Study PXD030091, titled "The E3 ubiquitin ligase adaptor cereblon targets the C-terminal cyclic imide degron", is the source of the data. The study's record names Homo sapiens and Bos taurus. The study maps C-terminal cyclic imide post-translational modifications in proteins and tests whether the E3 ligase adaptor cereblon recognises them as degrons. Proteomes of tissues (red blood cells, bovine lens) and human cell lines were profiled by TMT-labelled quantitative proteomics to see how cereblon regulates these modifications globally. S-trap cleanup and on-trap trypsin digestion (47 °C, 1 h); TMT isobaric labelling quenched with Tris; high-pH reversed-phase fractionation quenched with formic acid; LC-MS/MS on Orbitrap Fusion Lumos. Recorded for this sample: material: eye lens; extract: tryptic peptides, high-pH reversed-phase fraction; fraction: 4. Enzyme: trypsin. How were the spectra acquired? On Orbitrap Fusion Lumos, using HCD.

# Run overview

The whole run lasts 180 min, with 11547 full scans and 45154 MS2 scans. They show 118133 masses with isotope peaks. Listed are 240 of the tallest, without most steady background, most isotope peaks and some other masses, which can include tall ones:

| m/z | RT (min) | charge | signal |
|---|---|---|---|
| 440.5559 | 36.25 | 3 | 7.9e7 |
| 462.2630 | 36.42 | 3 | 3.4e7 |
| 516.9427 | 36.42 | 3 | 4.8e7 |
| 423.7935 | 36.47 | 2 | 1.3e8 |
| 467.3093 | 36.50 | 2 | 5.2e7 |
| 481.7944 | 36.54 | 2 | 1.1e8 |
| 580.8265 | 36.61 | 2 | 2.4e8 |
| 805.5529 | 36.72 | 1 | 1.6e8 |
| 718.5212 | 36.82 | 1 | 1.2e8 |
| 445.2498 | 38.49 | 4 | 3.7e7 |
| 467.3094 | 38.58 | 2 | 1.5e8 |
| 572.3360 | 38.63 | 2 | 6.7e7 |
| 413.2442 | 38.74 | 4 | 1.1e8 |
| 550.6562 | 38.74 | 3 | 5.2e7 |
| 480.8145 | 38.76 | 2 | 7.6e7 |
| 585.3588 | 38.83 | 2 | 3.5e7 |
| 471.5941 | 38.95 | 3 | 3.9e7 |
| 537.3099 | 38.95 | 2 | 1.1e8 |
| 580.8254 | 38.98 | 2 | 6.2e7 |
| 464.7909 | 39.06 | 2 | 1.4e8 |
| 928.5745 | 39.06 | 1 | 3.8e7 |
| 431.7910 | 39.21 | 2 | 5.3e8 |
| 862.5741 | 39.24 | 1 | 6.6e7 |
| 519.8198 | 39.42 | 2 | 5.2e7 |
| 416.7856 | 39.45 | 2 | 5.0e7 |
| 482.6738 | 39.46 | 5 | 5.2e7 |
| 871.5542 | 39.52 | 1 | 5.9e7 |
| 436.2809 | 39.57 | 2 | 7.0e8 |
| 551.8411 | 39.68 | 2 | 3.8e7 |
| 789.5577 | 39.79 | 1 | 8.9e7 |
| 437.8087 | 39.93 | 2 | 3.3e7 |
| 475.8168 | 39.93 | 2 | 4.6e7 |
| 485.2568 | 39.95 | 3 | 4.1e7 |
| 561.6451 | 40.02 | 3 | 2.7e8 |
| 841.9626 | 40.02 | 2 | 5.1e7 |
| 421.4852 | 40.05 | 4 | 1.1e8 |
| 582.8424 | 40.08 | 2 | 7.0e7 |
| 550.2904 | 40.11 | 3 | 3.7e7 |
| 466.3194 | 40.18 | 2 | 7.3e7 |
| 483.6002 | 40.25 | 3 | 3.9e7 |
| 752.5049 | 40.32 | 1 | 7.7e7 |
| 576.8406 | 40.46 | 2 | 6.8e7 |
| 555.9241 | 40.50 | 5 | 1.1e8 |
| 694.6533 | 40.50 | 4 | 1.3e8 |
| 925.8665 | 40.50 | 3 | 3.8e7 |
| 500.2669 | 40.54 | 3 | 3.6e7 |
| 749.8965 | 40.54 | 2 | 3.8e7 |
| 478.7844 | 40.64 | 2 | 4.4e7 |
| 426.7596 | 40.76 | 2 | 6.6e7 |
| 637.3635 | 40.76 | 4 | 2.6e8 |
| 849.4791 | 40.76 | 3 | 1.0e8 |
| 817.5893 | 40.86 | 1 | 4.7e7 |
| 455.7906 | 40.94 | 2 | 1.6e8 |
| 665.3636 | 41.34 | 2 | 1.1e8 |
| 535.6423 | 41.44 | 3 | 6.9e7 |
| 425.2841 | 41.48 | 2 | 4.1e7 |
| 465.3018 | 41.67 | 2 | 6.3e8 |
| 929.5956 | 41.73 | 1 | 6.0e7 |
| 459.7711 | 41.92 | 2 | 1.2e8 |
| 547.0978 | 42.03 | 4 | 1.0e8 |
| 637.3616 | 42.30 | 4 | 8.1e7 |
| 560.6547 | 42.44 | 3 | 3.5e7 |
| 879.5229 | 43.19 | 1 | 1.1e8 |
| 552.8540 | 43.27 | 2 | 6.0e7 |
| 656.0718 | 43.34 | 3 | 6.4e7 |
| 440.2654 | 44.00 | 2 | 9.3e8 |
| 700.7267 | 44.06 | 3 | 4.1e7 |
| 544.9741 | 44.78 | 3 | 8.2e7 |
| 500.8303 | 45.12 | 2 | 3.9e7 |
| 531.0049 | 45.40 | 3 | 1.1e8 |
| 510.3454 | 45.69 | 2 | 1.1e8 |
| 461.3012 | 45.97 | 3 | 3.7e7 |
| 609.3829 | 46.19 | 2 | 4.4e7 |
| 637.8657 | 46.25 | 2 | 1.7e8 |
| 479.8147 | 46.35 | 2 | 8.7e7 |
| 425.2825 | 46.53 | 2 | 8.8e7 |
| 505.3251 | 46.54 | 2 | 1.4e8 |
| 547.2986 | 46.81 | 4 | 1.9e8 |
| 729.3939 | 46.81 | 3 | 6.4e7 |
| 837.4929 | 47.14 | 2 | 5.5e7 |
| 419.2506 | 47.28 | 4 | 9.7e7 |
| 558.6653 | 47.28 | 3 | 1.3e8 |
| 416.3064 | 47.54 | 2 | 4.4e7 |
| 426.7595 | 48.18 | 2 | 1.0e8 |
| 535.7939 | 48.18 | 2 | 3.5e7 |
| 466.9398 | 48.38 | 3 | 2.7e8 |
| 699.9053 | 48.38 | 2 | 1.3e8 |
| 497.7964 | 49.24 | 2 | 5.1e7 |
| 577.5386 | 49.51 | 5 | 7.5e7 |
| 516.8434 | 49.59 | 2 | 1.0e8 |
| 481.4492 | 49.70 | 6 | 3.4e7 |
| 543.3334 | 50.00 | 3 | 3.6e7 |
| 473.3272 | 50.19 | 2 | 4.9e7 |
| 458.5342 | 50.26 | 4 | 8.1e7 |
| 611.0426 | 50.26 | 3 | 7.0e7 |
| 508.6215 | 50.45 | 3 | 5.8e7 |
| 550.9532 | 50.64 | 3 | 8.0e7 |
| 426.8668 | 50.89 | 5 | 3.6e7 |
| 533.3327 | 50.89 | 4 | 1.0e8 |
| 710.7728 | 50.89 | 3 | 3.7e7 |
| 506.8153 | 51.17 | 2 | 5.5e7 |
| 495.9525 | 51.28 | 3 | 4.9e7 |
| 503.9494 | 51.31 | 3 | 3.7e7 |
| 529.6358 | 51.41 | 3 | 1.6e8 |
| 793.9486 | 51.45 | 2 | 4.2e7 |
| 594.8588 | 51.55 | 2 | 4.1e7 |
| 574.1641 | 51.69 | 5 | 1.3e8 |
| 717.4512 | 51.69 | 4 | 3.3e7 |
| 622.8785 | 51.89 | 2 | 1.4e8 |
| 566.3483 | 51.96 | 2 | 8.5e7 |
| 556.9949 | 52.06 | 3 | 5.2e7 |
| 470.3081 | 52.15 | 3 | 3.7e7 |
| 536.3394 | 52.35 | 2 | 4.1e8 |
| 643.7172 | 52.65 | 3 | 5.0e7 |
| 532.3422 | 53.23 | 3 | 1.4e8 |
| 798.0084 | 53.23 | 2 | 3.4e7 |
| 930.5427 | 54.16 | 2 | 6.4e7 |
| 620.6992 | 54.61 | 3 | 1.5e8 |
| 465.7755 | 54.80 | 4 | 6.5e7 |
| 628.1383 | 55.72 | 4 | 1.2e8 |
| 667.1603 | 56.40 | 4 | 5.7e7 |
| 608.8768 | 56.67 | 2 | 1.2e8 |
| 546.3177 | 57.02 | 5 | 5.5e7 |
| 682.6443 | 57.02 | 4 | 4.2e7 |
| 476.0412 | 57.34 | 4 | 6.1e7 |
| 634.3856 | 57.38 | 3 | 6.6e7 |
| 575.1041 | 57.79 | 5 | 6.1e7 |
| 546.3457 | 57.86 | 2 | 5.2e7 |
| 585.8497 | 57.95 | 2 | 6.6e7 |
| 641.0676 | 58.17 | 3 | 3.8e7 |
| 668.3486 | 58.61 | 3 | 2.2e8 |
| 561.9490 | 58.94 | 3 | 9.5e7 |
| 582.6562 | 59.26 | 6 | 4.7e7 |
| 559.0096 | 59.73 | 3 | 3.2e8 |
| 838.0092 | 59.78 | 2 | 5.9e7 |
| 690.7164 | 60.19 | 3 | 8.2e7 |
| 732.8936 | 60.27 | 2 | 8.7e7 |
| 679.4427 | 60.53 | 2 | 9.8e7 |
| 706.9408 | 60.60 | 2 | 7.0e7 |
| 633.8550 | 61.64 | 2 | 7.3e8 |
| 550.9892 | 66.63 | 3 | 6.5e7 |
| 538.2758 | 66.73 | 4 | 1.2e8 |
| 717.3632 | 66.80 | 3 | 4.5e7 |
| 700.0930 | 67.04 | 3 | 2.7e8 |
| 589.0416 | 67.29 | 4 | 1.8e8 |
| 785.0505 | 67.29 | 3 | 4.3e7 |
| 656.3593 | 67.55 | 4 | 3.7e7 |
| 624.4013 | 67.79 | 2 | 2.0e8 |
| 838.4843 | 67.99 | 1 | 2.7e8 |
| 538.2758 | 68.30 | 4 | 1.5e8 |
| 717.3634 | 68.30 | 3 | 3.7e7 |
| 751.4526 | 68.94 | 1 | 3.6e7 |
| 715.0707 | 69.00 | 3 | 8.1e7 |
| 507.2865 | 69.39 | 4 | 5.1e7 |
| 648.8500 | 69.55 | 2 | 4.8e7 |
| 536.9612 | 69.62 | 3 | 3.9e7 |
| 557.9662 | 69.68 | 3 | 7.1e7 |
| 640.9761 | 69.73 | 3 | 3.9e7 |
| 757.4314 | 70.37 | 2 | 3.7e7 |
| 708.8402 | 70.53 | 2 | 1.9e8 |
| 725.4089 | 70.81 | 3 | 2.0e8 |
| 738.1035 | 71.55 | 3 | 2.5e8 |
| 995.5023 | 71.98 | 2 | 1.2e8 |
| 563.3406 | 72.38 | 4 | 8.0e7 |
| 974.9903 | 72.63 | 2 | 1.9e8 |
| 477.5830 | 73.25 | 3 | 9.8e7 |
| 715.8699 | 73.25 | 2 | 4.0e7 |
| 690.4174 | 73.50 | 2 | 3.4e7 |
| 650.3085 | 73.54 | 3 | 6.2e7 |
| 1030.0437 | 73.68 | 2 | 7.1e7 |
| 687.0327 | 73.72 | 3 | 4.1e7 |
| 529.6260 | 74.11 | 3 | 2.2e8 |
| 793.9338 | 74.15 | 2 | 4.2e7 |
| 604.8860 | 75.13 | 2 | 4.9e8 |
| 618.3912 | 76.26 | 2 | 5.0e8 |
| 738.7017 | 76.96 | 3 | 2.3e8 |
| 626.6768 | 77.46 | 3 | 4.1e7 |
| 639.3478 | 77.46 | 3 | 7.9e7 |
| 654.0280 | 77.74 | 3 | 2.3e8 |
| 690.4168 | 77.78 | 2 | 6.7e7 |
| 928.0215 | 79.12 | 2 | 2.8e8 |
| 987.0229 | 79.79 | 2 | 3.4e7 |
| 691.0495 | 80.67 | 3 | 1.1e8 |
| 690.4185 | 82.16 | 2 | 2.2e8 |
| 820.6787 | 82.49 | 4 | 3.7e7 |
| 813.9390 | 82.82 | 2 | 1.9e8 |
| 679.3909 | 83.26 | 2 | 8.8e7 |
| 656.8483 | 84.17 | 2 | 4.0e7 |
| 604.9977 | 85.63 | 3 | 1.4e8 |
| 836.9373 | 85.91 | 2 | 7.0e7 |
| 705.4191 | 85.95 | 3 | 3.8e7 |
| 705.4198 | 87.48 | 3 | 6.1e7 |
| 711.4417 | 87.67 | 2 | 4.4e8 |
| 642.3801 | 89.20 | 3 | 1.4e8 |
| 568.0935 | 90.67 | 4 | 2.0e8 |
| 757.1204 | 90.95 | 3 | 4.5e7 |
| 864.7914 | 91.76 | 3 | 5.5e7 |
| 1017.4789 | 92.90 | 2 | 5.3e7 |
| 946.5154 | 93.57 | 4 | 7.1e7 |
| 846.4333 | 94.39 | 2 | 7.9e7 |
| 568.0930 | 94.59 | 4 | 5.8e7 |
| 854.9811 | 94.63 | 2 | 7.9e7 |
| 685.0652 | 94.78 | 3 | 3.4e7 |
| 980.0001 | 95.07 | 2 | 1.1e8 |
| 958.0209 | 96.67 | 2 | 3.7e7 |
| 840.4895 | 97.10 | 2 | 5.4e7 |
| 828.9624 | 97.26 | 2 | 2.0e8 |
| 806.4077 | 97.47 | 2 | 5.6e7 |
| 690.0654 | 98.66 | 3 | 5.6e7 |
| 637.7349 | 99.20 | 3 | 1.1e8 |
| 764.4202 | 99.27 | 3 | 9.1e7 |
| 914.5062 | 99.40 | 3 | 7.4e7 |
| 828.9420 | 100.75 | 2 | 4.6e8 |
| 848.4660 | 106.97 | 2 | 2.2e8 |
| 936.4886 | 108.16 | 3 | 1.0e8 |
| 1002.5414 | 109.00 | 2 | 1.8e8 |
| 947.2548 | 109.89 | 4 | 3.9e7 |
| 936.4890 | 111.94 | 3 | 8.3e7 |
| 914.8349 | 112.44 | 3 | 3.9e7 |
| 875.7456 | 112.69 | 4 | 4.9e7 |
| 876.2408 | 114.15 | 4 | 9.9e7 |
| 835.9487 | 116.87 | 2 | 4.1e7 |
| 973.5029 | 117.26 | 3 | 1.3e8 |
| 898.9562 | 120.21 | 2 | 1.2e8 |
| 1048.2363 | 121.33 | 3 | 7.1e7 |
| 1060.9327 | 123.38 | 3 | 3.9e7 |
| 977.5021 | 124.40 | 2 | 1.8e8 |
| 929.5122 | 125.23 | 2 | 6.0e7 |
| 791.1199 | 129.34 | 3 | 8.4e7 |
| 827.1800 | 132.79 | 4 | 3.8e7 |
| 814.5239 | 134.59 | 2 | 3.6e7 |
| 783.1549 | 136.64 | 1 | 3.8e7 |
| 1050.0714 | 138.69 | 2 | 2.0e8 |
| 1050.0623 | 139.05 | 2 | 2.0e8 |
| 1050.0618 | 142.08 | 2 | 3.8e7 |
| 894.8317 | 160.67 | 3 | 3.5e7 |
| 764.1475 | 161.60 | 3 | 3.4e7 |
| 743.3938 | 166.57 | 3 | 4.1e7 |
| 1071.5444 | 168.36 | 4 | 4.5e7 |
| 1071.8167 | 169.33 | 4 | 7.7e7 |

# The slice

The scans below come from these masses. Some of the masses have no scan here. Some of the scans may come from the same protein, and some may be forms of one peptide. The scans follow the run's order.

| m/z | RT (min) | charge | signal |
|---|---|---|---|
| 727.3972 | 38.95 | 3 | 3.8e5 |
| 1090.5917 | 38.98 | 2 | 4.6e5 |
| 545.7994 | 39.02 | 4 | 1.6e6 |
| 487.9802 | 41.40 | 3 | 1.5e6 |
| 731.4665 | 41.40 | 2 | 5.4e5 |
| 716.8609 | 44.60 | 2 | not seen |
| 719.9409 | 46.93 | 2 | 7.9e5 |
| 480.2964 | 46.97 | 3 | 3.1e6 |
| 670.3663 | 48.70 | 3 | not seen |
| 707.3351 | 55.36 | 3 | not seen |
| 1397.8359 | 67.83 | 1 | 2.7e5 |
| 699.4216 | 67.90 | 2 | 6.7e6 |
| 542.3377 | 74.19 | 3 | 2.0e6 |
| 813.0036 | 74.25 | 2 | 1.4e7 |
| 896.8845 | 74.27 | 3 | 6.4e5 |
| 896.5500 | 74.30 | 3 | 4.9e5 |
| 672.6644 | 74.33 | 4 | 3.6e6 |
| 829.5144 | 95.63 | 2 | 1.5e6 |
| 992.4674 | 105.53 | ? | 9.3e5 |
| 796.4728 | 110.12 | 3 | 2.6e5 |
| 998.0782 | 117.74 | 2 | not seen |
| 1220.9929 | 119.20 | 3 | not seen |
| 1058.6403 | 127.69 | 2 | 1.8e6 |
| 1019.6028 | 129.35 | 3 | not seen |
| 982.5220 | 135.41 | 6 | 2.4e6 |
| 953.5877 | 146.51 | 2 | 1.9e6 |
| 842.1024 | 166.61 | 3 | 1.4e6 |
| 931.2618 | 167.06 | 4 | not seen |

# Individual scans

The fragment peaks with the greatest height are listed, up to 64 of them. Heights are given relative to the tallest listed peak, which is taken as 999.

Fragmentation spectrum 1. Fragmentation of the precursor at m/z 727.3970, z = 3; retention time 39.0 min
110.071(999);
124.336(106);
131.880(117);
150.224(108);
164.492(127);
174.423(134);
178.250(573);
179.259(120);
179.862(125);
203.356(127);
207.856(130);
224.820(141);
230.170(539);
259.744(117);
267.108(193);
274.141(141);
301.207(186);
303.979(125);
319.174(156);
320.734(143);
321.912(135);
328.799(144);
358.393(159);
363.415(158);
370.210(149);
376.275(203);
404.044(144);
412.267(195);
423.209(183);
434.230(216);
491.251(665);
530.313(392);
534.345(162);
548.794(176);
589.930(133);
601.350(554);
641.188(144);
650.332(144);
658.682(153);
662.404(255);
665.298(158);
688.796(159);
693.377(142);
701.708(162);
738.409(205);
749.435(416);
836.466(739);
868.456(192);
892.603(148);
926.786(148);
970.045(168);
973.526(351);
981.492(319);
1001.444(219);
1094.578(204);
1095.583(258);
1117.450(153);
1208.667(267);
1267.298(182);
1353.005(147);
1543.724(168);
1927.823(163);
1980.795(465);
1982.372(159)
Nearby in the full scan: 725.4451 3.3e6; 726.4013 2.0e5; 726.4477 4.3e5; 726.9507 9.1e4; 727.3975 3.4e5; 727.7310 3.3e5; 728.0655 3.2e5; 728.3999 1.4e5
Top candidate: (tmt)-ATQAHENIIHSSGATGK(tmt), 0.99
From: Zeta-crystallin (CRYZ, O97764)
Annotation: 376.28 -> y1+, 534.35 -> y3+, 662.40 -> y5+, 749.44 -> y6+, 836.47 -> y7+, 973.53 -> y8+, 301.21 -> b1+, 530.31 -> b3+, 601.35 -> b4+, 738.41 -> b5+, 434.23 -> b6++, 981.49 -> b7+, 491.25 -> b7++, 1094.58 -> b8+, 267.11 -> int. HE, 110.07 -> imm H, 230.17 -> intact tag, 1095.58 -> b8+ M+1

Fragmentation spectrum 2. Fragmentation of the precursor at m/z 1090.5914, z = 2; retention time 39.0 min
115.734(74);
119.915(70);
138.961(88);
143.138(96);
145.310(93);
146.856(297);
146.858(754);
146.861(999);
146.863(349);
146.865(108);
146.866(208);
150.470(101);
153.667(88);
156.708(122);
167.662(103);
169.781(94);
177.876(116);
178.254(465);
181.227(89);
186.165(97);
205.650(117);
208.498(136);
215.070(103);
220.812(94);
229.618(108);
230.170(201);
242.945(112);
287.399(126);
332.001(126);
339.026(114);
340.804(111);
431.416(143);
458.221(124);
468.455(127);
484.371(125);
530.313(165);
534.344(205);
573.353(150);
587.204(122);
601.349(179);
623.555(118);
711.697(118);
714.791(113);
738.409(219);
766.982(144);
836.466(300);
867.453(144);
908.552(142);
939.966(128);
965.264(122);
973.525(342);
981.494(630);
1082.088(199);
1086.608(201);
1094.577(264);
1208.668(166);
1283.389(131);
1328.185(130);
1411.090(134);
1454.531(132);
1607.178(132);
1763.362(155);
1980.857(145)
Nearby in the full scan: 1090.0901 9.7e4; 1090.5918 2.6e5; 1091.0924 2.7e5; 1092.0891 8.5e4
The same neutral mass as scan 1, in a different charge state and at about the same time. The peaks in common include that scan's b3+, b4+, b5+, b7+, b8+, y3+, y7+ and y8+.
Top candidate: (tmt)-ATQAHENIIHSSGATGK(tmt), 0.99
From: Zeta-crystallin (CRYZ, O97764)
Annotation: 534.34 -> y3+, 836.47 -> y7+, 973.53 -> y8+, 1086.61 -> y9+, 530.31 -> b3+, 601.35 -> b4+, 738.41 -> b5+, 867.45 -> b6+, 981.49 -> b7+, 1094.58 -> b8+, 573.35 -> a4+, 1082.09 -> prec-NH3++, 230.17 -> intact tag

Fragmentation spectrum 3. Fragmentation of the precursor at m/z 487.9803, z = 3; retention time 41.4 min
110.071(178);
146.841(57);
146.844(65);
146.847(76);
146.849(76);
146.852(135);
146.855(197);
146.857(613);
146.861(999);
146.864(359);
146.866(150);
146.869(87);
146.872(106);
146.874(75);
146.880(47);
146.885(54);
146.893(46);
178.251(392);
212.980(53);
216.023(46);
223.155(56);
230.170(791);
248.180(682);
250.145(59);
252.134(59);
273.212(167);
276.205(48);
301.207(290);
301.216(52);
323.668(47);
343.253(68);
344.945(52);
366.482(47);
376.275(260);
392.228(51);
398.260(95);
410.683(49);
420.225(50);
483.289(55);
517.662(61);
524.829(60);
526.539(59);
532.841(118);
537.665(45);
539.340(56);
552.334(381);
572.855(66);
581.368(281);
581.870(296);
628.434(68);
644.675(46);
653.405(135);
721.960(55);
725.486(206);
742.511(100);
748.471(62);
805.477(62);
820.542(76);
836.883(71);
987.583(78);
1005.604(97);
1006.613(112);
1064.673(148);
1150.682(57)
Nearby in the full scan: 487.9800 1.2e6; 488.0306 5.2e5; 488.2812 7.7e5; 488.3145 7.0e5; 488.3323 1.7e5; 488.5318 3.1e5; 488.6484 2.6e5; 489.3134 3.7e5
Top candidate: (tmt)-APPGPAPLRK(tmt), 0.99
From: Protein MGARP (MGARP, A6QLZ1)
Annotation: 376.28 -> y1+, 742.51 -> y4+, 1064.67 -> y8+, 532.84 -> y8++, 581.37 -> y9++, 301.21 -> b1+, 398.26 -> b2+, 552.33 -> b4+, 628.43 -> y3-NH3+, 725.49 -> y4-NH3+, 572.86 -> y9-NH3++, 273.21 -> a1+, 252.13 -> int. PPG, 420.23 -> int. PPGPA, 230.17 -> intact tag, 581.87 -> y9++ M+1

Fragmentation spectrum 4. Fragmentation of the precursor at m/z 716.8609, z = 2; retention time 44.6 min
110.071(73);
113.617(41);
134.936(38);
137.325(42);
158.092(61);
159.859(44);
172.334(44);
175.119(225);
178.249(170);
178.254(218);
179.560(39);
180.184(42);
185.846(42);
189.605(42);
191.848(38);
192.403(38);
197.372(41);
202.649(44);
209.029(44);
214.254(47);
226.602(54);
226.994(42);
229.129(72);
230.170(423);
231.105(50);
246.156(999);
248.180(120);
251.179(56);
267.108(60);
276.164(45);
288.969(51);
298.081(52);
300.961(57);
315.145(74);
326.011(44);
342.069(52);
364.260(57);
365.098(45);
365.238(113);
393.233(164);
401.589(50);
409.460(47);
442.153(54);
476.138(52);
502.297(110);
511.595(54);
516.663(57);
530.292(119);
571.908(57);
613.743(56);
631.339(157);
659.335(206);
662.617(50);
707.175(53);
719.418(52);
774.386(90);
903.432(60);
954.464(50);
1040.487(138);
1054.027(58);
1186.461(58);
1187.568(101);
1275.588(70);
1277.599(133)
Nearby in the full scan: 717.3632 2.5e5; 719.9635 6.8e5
Top candidate: (tmt)-YHEWGAVDAR, 0.99
From: Beta/gamma crystallin 'Greek key' domain-containing protein (LOC538688, K7DXW4)
Annotation: 175.12 -> y1+, 246.16 -> y2+, 774.39 -> y7+, 903.43 -> y8+, 1040.49 -> y9+, 393.23 -> b1+, 530.29 -> b2+, 659.34 -> b3+, 1187.57 -> b8+, 158.09 -> y1-NH3+, 229.13 -> y2-NH3+, 365.24 -> a1+, 502.30 -> a2+, 631.34 -> a3+, 267.11 -> int. HE, 315.15 -> int. WGA, 110.07 -> imm H, 230.17 -> intact tag

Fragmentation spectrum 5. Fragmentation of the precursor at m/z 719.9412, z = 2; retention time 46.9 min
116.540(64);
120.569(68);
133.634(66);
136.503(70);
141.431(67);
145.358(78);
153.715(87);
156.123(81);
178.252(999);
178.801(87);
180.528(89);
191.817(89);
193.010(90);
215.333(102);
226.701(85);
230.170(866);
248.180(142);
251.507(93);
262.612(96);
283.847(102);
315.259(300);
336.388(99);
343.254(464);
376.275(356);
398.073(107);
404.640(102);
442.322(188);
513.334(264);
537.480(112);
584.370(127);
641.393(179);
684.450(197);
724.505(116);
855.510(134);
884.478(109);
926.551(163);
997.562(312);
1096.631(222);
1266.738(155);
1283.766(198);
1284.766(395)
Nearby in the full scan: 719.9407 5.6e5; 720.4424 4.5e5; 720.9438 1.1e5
Top candidate: (tmt)-IVLENGAHK(tmt), 0.99
From: Zeta-crystallin (CRYZ, O97764)
Annotation: 376.28 -> y1+, 513.33 -> y2+, 584.37 -> y3+, 641.39 -> y4+, 884.48 -> y6+, 997.56 -> y7+, 1096.63 -> y8+, 343.25 -> b1+, 442.32 -> b2+, 684.45 -> b4+, 855.51 -> b6+, 926.55 -> b7+, 315.26 -> a1+, 230.17 -> intact tag

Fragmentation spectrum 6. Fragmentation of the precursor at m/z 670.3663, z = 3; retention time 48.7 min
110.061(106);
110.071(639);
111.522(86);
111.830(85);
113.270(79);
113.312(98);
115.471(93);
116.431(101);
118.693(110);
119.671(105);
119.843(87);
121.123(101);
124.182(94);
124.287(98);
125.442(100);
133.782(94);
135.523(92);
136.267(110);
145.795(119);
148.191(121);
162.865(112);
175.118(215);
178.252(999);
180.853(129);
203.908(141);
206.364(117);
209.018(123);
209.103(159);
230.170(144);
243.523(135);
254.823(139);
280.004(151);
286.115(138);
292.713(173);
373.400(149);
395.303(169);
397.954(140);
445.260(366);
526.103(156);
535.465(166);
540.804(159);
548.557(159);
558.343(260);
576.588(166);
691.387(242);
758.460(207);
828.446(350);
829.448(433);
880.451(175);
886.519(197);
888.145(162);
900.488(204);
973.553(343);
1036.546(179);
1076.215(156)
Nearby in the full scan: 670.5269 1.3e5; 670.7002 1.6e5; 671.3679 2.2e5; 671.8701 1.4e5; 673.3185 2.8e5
Top candidate: (tmt)-QSLLSQSHAHQQFLR, 0.99
From: Spectrin beta chain (SPTBN1, A0A3Q1MXU7)
Annotation: 175.12 -> y1+, 691.39 -> y5+, 828.45 -> y6+, 1036.55 -> y8+, 445.26 -> b2+, 558.34 -> b3+, 758.46 -> b5+, 886.52 -> b6+, 973.55 -> b7+, 110.07 -> imm H, 230.17 -> intact tag

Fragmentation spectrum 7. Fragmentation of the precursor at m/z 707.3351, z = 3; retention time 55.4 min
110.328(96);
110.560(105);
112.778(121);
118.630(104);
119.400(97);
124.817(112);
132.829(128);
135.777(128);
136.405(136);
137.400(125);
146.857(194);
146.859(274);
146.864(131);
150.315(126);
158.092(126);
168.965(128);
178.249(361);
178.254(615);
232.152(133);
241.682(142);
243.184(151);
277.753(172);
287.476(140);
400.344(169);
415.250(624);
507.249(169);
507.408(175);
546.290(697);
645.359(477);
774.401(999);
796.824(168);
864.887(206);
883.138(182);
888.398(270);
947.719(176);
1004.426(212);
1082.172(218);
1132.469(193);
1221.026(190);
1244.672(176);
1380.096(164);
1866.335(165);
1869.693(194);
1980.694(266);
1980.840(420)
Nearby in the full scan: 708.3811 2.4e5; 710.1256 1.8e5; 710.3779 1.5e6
Top candidate: (tmt)-GQMVEITEDC(cam)SSLHER, 0.90
From: Beta/gamma crystallin 'Greek key' domain-containing protein (LOC538688, K7DXW4)
Annotation: 888.40 -> y7+, 1132.47 -> y9+, 415.25 -> b2+, 546.29 -> b3+, 645.36 -> b4+, 774.40 -> b5+, 158.09 -> y1-NH3+

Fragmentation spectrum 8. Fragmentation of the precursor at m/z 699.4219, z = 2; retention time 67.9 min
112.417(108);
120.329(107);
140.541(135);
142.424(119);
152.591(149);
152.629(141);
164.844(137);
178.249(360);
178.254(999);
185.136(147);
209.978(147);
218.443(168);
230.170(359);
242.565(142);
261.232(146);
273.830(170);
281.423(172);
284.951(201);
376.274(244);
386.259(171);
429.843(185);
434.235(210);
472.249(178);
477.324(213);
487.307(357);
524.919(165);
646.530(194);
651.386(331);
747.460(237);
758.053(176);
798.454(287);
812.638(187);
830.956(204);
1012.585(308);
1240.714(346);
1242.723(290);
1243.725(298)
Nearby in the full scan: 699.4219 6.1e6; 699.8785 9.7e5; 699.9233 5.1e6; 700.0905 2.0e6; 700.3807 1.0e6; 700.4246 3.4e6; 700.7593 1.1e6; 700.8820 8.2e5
Top candidate: (tmt)-GVTLFSSTK(tmt), 0.99
From: Zeta-crystallin (CRYZ, O97764)
Annotation: 376.27 -> y1+, 477.32 -> y2+, 651.39 -> y4+, 798.45 -> y5+, 1012.59 -> y7+, 386.26 -> b2+, 487.31 -> b3+, 747.46 -> b5+, 230.17 -> intact tag

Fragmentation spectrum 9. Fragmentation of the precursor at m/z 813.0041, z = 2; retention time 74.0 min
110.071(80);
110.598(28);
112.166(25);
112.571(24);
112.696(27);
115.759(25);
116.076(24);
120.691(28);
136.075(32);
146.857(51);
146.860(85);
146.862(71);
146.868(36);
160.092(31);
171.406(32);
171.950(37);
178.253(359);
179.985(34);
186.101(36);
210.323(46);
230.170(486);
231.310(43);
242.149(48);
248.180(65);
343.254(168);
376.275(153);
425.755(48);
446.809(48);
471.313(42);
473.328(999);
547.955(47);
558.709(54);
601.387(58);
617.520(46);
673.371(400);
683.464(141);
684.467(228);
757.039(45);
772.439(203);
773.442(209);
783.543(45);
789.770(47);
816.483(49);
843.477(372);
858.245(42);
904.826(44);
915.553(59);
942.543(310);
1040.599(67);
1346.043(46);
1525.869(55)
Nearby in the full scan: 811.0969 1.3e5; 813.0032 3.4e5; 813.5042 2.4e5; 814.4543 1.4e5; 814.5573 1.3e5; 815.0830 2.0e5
Top candidate: (tmt)-LQSDVAVPIPK(tmt), 0.99
From: Zeta-crystallin (CRYZ, O97764)
Annotation: 376.28 -> y1+, 473.33 -> y2+, 683.46 -> y4+, 343.25 -> b1+, 471.31 -> b2+, 673.37 -> b4+, 772.44 -> b5+, 843.48 -> b6+, 942.54 -> b7+, 230.17 -> intact tag

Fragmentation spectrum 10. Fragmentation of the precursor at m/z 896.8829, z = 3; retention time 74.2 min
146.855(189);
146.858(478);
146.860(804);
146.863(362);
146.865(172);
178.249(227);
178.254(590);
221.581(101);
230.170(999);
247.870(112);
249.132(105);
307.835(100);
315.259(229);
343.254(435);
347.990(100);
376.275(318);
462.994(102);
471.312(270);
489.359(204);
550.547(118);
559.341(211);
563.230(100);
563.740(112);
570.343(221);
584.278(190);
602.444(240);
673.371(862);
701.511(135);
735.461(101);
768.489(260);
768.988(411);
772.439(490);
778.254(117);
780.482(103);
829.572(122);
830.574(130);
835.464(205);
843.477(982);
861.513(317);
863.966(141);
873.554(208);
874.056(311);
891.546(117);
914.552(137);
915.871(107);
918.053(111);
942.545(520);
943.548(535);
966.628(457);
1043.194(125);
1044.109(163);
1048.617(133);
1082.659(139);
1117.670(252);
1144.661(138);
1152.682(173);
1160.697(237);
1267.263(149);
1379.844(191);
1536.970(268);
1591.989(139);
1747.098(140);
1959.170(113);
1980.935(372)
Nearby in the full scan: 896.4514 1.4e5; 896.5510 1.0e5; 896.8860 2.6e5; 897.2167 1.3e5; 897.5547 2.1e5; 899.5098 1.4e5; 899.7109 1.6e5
Top candidate: (tmt)-LQSDVAVPIPK(tmt)DHQVLIK(tmt) at M+1, 0.85
From: Zeta-crystallin (CRYZ, O97764)
Annotation: 376.28 -> y1+, 489.36 -> y2+, 602.44 -> y3+, 701.51 -> y4+, 829.57 -> y5+, 966.63 -> y6+, 768.49 -> y9++, 873.55 -> y11++, 343.25 -> b1+, 471.31 -> b2+, 673.37 -> b4+, 772.44 -> b5+, 843.48 -> b6+, 942.55 -> b7+, 1152.68 -> b9+, 861.51 -> b12++, 315.26 -> a1+, 914.55 -> a7+, 570.34 -> int. PK(tmt)D, 780.48 -> int. PIPK(tmt)D, 835.46 -> int. PK(tmt)DHQ, 230.17 -> intact tag, 768.99 -> y9++ M+1, 830.57 -> y5+ M+1, 874.06 -> y11++ M+1, 943.55 -> b7+ M+1

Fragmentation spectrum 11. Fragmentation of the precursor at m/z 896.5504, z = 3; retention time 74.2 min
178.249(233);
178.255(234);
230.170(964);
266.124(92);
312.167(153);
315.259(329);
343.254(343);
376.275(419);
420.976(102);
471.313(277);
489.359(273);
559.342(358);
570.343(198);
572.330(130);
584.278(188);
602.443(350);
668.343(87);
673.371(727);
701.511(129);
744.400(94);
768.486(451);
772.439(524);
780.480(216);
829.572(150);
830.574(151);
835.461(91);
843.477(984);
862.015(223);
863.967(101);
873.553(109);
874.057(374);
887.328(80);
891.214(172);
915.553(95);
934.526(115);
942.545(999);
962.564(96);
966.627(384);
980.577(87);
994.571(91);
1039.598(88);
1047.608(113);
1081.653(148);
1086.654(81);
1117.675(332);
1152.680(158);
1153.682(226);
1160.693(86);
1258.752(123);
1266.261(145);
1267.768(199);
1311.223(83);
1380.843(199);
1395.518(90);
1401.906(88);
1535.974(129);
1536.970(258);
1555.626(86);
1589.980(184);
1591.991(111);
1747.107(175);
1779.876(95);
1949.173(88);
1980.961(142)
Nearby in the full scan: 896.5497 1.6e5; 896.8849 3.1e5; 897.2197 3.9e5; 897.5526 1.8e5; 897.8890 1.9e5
Compared with scan 9, the neutral mass is about 1062.64 Da heavier. Recurring here: scan 9's b1+, b2+, b4+, b5+, b6+, b7+ and y1+. Shifted by that mass: scan 9's y2+ to 1535.97 (y9+ here).
Top candidate: (tmt)-LQSDVAVPIPK(tmt)DHQVLIK(tmt), 0.99
From: Zeta-crystallin (CRYZ, O97764)
Annotation: 376.28 -> y1+, 489.36 -> y2+, 602.44 -> y3+, 701.51 -> y4+, 829.57 -> y5+, 966.63 -> y6+, 1081.65 -> y7+, 1535.97 -> y9+, 768.49 -> y9++, 873.55 -> y11++, 343.25 -> b1+, 471.31 -> b2+, 673.37 -> b4+, 772.44 -> b5+, 843.48 -> b6+, 942.55 -> b7+, 1039.60 -> b8+, 1152.68 -> b9+, 315.26 -> a1+, 266.12 -> int. HQ, 570.34 -> int. PK(tmt)D, 780.48 -> int. PIPK(tmt)D, 835.46 -> int. PK(tmt)DHQ, 934.53 -> int. PK(tmt)DHQV, 230.17 -> intact tag, 830.57 -> y5+ M+1, 1153.68 -> b9+ M+1

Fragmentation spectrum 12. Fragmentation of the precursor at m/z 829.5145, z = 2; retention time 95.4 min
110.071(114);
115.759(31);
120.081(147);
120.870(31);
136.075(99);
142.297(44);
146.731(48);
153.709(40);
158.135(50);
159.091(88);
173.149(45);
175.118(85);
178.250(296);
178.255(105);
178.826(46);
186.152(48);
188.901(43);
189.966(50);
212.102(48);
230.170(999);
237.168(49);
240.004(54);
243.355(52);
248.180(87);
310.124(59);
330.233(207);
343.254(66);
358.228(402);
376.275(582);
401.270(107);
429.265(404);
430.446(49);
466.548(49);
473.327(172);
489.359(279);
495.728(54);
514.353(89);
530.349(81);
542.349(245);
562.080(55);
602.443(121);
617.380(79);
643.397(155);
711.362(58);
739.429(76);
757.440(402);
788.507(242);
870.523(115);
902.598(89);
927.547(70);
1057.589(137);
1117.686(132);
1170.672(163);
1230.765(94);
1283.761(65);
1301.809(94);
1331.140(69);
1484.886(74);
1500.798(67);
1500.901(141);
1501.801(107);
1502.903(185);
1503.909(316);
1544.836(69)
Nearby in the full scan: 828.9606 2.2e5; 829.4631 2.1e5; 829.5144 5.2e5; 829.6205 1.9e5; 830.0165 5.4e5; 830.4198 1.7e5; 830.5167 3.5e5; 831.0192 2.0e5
Top candidate: (tmt)-QALTNIGEILK(tmt), 0.99
From: 2-iminobutanoate/2-iminopropanoate deaminase (RIDA, Q3T114)
Annotation: 376.28 -> y1+, 489.36 -> y2+, 602.44 -> y3+, 788.51 -> y5+, 358.23 -> b1+, 429.27 -> b2+, 542.35 -> b3+, 643.40 -> b4+, 757.44 -> b5+, 870.52 -> b6+, 927.55 -> b7+, 739.43 -> b5-H2O+, 330.23 -> a1+, 401.27 -> a2+, 514.35 -> a3+, 230.17 -> intact tag

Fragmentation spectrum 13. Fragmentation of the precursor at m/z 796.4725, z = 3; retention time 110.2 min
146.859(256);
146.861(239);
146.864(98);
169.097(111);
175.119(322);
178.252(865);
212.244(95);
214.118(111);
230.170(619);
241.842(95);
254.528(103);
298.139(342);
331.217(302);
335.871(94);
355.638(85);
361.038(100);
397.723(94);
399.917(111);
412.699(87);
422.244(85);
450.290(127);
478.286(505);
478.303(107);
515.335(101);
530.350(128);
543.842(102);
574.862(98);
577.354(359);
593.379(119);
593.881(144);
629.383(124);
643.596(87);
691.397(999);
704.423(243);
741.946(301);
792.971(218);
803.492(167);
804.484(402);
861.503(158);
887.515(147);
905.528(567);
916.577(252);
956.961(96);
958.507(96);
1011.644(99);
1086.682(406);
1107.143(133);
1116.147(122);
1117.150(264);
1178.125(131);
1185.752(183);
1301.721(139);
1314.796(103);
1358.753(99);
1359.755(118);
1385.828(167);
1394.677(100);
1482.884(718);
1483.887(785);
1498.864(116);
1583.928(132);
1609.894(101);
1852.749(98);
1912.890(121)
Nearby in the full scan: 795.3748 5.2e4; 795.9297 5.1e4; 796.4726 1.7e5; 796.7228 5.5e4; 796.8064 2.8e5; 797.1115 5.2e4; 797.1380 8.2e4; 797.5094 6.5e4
Top candidate: (tmt)-TFVNITPAEVGILVGK(tmt)DR, 0.99
From: Profilin-1 (PFN1, P02584)
Annotation: 175.12 -> y1+, 704.42 -> y4+, 803.49 -> y5+, 916.58 -> y6+, 515.34 -> y7++, 1086.68 -> y8+, 543.84 -> y8++, 1185.75 -> y9+, 593.38 -> y9++, 1314.80 -> y10+, 1385.83 -> y11+, 1482.88 -> y12+, 741.95 -> y12++, 1583.93 -> y13+, 331.22 -> b1+, 478.29 -> b2+, 577.35 -> b3+, 691.40 -> b4+, 804.48 -> b5+, 905.53 -> b6+, 1301.72 -> b10+, 1358.75 -> b11+, 1107.14 -> b17++, 629.38 -> y3-H2O+, 1011.64 -> y7-H2O+, 887.52 -> b6-H2O+, 450.29 -> a2+, 169.10 -> int. PA, 214.12 -> int. VN, 298.14 -> int. PAE, 230.17 -> intact tag, 593.88 -> y9++ M+1, 1359.76 -> b11+ M+1, 1483.89 -> y12+ M+1

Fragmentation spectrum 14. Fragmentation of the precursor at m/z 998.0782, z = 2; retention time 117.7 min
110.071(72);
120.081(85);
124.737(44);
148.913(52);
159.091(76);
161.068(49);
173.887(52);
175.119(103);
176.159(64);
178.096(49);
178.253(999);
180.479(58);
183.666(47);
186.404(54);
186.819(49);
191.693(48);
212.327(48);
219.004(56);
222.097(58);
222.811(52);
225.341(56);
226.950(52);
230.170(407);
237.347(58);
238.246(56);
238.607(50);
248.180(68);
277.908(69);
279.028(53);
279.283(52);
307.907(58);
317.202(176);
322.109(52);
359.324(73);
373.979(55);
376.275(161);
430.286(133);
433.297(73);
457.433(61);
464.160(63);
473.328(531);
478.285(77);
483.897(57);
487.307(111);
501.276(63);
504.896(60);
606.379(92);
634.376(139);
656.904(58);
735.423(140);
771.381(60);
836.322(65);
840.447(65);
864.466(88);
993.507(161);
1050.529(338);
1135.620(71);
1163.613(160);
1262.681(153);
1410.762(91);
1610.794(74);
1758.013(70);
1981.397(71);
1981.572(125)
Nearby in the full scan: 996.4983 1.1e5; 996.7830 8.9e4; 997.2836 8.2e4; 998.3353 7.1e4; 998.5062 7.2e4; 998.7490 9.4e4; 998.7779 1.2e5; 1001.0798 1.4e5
Top candidate: (tmt)-SLGFTEEGIVFLPK(tmt), 0.99
From: Prostaglandin-H2 D-isomerase (PTGDS, O02853)
Annotation: 376.28 -> y1+, 473.33 -> y2+, 317.20 -> b1+, 430.29 -> b2+, 487.31 -> b3+, 634.38 -> b4+, 735.42 -> b5+, 864.47 -> b6+, 993.51 -> b7+, 1050.53 -> b8+, 1163.61 -> b9+, 1262.68 -> b10+, 606.38 -> a4+, 1135.62 -> a9+, 120.08 -> imm F, 230.17 -> intact tag

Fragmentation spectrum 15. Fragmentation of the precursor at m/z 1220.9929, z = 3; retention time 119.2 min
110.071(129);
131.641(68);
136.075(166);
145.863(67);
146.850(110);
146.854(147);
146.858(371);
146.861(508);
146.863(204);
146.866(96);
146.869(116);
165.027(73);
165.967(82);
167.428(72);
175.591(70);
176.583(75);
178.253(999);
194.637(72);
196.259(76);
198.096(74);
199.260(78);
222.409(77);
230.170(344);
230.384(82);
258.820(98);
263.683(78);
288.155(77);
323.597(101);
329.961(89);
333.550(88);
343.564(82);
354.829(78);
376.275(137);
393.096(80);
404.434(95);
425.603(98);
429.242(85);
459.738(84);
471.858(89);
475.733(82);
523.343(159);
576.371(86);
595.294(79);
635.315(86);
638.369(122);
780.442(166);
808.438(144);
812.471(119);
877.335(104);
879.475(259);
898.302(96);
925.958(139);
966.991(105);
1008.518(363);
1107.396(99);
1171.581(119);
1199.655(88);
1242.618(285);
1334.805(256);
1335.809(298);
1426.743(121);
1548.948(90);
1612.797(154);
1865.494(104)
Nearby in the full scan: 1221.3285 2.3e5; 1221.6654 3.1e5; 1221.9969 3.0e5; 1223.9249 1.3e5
Top candidate: (tmt)-TISGGYAEYALAADHTVYTLPEK(tmt)LDFK(tmt), 0.99
From: Zeta-crystallin (CRYZ, O97764)
Annotation: 376.28 -> y1+, 523.34 -> y2+, 638.37 -> y3+, 1334.81 -> y7+, 1548.95 -> y9+, 808.44 -> b6+, 879.48 -> b7+, 1008.52 -> b8+, 1171.58 -> b9+, 1242.62 -> b10+, 1426.74 -> b12+, 1612.80 -> b14+, 925.96 -> b16++, 780.44 -> a6+, 812.47 -> int. PEK(tmt)LD, 110.07 -> imm H, 136.08 -> imm Y, 230.17 -> intact tag, 1335.81 -> y7+ M+1

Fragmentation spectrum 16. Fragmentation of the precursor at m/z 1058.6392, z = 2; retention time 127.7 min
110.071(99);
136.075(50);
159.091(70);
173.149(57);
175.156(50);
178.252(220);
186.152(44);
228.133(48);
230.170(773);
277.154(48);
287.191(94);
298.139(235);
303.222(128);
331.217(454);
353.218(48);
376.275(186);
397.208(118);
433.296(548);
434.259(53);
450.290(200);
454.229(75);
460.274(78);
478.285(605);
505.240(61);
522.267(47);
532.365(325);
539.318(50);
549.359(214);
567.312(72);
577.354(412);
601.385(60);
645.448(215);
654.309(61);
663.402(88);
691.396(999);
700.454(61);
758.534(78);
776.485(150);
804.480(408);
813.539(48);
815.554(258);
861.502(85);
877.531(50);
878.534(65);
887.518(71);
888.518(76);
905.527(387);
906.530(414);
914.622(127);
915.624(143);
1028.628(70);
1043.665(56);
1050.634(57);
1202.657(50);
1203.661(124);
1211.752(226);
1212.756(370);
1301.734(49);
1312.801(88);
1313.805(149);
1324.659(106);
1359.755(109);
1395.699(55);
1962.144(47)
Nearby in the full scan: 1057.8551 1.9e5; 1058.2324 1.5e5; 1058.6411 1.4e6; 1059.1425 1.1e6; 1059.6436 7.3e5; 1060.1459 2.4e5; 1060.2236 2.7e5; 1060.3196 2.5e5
Against scan 13, this peptide measures about 271.13 Da lighter. Shared peaks include scan 13's b1+, b2+, b3+, b4+, b5+, b6+ and b10+. Moved by the same mass: scan 13's y4+ to 433.30 (y2+ here), y5+ to 532.37 (y3+ here), y6+ to 645.45 (y4+ here), y8+ to 815.55 (y6+ here), y9+ to 914.62 (y7+ here).
Top candidate: (tmt)-TFVNITPAEVGILVGK(tmt), 0.99
From: Profilin-1 (PFN1, P02584)
Annotation: 376.28 -> y1+, 433.30 -> y2+, 532.37 -> y3+, 645.45 -> y4+, 758.53 -> y5+, 815.55 -> y6+, 914.62 -> y7+, 1043.67 -> y8+, 1211.75 -> y10+, 1312.80 -> y11+, 331.22 -> b1+, 478.29 -> b2+, 577.35 -> b3+, 691.40 -> b4+, 804.48 -> b5+, 905.53 -> b6+, 1202.66 -> b9+, 1301.73 -> b10+, 460.27 -> b2-H2O+, 887.52 -> b6-H2O+, 303.22 -> a1+, 450.29 -> a2+, 549.36 -> a3+, 663.40 -> a4+, 776.49 -> a5+, 877.53 -> a6+, 228.13 -> int. NI, 298.14 -> int. PAE, 397.21 -> int. PAEV, 454.23 -> int. PAEVG, 567.31 -> int. PAEVGI, 230.17 -> intact tag, 888.52 -> b6-H2O+ M+1, 906.53 -> b6+ M+1, 915.62 -> y7+ M+1

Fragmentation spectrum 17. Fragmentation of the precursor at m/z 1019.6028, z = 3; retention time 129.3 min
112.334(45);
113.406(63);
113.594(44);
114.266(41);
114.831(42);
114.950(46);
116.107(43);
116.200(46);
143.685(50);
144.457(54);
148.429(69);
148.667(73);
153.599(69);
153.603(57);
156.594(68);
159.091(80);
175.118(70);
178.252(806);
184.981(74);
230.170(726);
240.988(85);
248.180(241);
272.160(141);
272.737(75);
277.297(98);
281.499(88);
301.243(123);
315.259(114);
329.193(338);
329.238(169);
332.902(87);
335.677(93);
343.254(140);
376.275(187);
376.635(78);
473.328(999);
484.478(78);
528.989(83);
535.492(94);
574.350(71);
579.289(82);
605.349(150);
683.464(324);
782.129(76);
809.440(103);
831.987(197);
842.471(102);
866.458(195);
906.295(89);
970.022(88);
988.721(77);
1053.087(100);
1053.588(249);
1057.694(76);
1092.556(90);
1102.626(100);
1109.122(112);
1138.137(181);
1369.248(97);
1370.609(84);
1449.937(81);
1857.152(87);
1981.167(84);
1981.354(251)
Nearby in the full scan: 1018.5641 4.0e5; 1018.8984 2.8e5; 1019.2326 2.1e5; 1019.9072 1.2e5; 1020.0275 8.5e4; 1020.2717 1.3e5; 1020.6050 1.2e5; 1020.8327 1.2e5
Relative to scan 9, the neutral mass is about 1431.79 Da heavier. Recurring here: that scan's y1+, y2+ and y4+.
Top candidate: (tmt)-VFEFGGPEVLK(tmt)LQSDVAVPIPK(tmt), 0.99
From: Zeta-crystallin (CRYZ, O97764)
Annotation: 376.28 -> y1+, 473.33 -> y2+, 683.46 -> y4+, 329.24 -> b1+, 605.35 -> b3+, 809.44 -> b5+, 866.46 -> b6+, 1092.56 -> b8+, 1053.09 -> b15++, 1102.63 -> b16++, 1138.14 -> b17++, 301.24 -> a1+, 230.17 -> intact tag

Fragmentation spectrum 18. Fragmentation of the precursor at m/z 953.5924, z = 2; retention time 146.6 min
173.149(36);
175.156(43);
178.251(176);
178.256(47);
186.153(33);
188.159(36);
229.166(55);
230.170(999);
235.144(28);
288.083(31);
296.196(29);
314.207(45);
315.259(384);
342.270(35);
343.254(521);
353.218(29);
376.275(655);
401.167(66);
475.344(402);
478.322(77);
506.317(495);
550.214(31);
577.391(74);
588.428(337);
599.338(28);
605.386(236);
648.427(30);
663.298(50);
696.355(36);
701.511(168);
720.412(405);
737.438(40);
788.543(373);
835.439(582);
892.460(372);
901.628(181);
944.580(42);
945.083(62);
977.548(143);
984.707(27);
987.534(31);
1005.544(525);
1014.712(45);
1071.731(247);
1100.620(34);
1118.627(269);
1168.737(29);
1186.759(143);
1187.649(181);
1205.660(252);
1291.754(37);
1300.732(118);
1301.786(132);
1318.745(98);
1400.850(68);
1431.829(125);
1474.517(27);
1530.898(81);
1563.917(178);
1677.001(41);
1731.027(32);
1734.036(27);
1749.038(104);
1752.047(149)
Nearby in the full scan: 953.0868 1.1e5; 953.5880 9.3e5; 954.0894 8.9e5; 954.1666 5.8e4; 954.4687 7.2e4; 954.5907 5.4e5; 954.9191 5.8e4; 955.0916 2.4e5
Top candidate: (tmt)-IYVDDGLISLLVK(tmt), 0.90
From: Pyruvate kinase (PKM2, Q3ZC87)
Annotation: 376.28 -> y1+, 475.34 -> y2+, 588.43 -> y3+, 701.51 -> y4+, 788.54 -> y5+, 901.63 -> y6+, 1014.71 -> y7+, 1071.73 -> y8+, 1186.76 -> y9+, 1301.79 -> y10+, 1400.85 -> y11+, 1563.92 -> y12+, 343.25 -> b1+, 506.32 -> b2+, 605.39 -> b3+, 720.41 -> b4+, 835.44 -> b5+, 892.46 -> b6+, 1005.54 -> b7+, 1118.63 -> b8+, 1205.66 -> b9+, 1318.75 -> b10+, 1431.83 -> b11+, 1530.90 -> b12+, 987.53 -> b7-H2O+, 1100.62 -> b8-H2O+, 1187.65 -> b9-H2O+, 1300.73 -> b10-H2O+, 315.26 -> a1+, 478.32 -> a2+, 577.39 -> a3+, 977.55 -> a7+, 944.58 -> prec-H2O++, 288.08 -> int. DDG, 296.20 -> int. LIS-H2O, 314.21 -> int. LIS, 401.17 -> int. DDGL, 230.17 -> intact tag, 945.08 -> prec-H2O++ M+1

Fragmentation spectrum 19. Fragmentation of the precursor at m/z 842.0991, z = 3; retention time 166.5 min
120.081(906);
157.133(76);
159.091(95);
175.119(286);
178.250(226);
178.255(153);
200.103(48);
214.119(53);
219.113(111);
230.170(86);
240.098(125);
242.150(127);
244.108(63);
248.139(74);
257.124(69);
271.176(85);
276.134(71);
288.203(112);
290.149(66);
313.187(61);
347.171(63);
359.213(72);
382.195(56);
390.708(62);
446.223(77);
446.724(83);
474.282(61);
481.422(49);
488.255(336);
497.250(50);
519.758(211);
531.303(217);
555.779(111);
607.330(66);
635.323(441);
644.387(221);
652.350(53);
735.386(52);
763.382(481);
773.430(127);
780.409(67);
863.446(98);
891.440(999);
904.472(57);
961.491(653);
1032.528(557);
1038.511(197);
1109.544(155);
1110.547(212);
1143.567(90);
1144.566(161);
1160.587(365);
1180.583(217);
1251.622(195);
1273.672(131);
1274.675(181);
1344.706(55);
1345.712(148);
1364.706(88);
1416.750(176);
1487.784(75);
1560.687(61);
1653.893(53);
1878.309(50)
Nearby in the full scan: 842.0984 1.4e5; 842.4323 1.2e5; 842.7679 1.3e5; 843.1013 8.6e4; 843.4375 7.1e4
Top candidate: (tmt)-EEFQQFAAALQAGMEIGWLR, 0.99
From: Zeta-crystallin (CRYZ, O97764)
Annotation: 175.12 -> y1+, 288.20 -> y2+, 474.28 -> y3+, 531.30 -> y4+, 644.39 -> y5+, 773.43 -> y6+, 904.47 -> y7+, 961.49 -> y8+, 1032.53 -> y9+, 1160.59 -> y10+, 1273.67 -> y11+, 1344.71 -> y12+, 359.21 -> b1+, 488.26 -> b2+, 635.32 -> b3+, 763.38 -> b4+, 891.44 -> b5+, 1038.51 -> b6+, 1109.54 -> b7+, 1180.58 -> b8+, 1251.62 -> b9+, 1364.71 -> b10+, 271.18 -> y2-NH3+, 1143.57 -> y10-NH3+, 735.39 -> y14-NH3++, 607.33 -> a3+, 863.45 -> a5+, 200.10 -> int. QA, 214.12 -> int. AAA, 219.11 -> int. FA, 242.15 -> int. LQ, 244.11 -> int. GW, 248.14 -> int. FQ-CO, 257.12 -> int. QQ, 276.13 -> int. FQ, 290.15 -> int. FAA, 313.19 -> int. ALQ, 347.17 -> int. QFA, 120.08 -> imm F, 159.09 -> imm W, 230.17 -> intact tag, 1110.55 -> b7+ M+1, 1274.68 -> y11+ M+1

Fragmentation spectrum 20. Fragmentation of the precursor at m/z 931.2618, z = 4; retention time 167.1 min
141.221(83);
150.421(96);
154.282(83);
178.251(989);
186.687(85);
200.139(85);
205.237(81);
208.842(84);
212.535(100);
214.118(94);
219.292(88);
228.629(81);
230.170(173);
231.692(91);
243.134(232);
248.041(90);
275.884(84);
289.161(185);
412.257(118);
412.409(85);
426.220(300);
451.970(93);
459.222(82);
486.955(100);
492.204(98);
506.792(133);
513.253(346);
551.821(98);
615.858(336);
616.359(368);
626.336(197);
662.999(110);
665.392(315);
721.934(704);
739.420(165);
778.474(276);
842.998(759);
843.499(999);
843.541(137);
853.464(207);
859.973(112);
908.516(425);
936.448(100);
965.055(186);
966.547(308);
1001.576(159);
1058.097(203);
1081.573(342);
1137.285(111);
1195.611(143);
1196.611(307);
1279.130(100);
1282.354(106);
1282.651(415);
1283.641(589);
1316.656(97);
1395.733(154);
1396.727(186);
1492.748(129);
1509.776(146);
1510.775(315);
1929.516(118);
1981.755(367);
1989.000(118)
Top candidate: (tmt)-SVGEK(tmt)GVDVIIEMLANVNLSNDLNLLSHGGR, 0.99
From: Zeta-crystallin (CRYZ, O97764)
Annotation: 289.16 -> y3+, 426.22 -> y4+, 513.25 -> y5+, 626.34 -> y6+, 739.42 -> y7+, 853.46 -> y8+, 966.55 -> y9+, 1081.57 -> y10+, 1195.61 -> y11+, 1282.65 -> y12+, 1395.73 -> y13+, 1509.78 -> y14+, 615.86 -> b8++, 665.39 -> b9++, 721.93 -> b10++, 778.47 -> b11++, 843.00 -> b12++, 908.52 -> b13++, 965.06 -> b14++, 1492.75 -> y14-NH3+, 214.12 -> int. NV, 243.13 -> int. IE, 230.17 -> intact tag, 616.36 -> b8++ M+1, 843.50 -> b12++ M+1, 1283.64 -> y12+ M+1, 1396.73 -> y13+ M+1

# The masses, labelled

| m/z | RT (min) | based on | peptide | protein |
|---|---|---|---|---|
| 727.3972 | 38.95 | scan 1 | (tmt)-ATQAHENIIHSSGATGK(tmt) | CRYZ |
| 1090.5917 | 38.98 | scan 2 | (tmt)-ATQAHENIIHSSGATGK(tmt) | CRYZ |
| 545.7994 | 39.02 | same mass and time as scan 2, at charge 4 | (tmt)-ATQAHENIIHSSGATGK(tmt) | CRYZ |
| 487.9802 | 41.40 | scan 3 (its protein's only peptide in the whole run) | (tmt)-APPGPAPLRK(tmt) | MGARP (rests on one peptide) |
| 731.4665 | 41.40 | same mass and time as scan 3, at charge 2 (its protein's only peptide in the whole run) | (tmt)-APPGPAPLRK(tmt) | MGARP (rests on one peptide) |
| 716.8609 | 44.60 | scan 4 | (tmt)-YHEWGAVDAR | Beta/gamma crystallin 'Greek key' domain-containing protein (K7DXW4) |
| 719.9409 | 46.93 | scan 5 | (tmt)-IVLENGAHK(tmt) | CRYZ |
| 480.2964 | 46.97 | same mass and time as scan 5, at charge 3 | (tmt)-IVLENGAHK(tmt) | CRYZ |
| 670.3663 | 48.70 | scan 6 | (tmt)-QSLLSQSHAHQQFLR | SPTBN1 |
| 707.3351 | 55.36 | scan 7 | (tmt)-GQMVEITEDC(cam)SSLHER | Beta/gamma crystallin 'Greek key' domain-containing protein (K7DXW4) |
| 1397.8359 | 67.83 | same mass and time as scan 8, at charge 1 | (tmt)-GVTLFSSTK(tmt) | CRYZ |
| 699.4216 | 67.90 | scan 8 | (tmt)-GVTLFSSTK(tmt) | CRYZ |
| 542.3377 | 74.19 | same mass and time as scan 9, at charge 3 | (tmt)-LQSDVAVPIPK(tmt) | CRYZ |
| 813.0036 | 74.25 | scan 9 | (tmt)-LQSDVAVPIPK(tmt) | CRYZ |
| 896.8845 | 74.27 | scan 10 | (tmt)-LQSDVAVPIPK(tmt)DHQVLIK(tmt) at M+1 | CRYZ |
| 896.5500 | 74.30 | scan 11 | (tmt)-LQSDVAVPIPK(tmt)DHQVLIK(tmt) | CRYZ |
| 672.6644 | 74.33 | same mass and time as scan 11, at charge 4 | (tmt)-LQSDVAVPIPK(tmt)DHQVLIK(tmt) | CRYZ |
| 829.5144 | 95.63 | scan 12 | (tmt)-QALTNIGEILK(tmt) | RIDA |
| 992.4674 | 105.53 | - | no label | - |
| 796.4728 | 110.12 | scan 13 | (tmt)-TFVNITPAEVGILVGK(tmt)DR | PFN1 |
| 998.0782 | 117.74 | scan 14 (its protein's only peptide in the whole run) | (tmt)-SLGFTEEGIVFLPK(tmt) | PTGDS (rests on one peptide) |
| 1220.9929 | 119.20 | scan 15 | (tmt)-TISGGYAEYALAADHTVYTLPEK(tmt)LDFK(tmt) | CRYZ |
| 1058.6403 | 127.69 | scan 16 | (tmt)-TFVNITPAEVGILVGK(tmt) | PFN1 |
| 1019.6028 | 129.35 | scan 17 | (tmt)-VFEFGGPEVLK(tmt)LQSDVAVPIPK(tmt) | CRYZ |
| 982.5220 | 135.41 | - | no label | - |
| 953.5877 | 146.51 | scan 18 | (tmt)-IYVDDGLISLLVK(tmt) | PKM2 |
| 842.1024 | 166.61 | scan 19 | (tmt)-EEFQQFAAALQAGMEIGWLR | CRYZ |
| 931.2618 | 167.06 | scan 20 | (tmt)-SVGEK(tmt)GVDVIIEMLANVNLSNDLNLLSHGGR | CRYZ |

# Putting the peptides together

- Scans 1, 2, 5, 8, 9, 10, 11, 15, 17, 19 and 20: 9 peptides of Zeta-crystallin (CRYZ, O97764). These scans cover residues 13-41, 98-124, 188-196, 212-242, 268-296 and 308-324 of its 330 residues.
- Scans 4 and 7: 2 peptides of Beta/gamma crystallin 'Greek key' domain-containing protein (LOC538688, K7DXW4). These scans cover residues 100-115 and 154-163 of its 174 residues.
- Scans 13 and 16: 2 peptides of Profilin-1 (PFN1, P02584). These scans cover residues 39-56 of its 140 residues.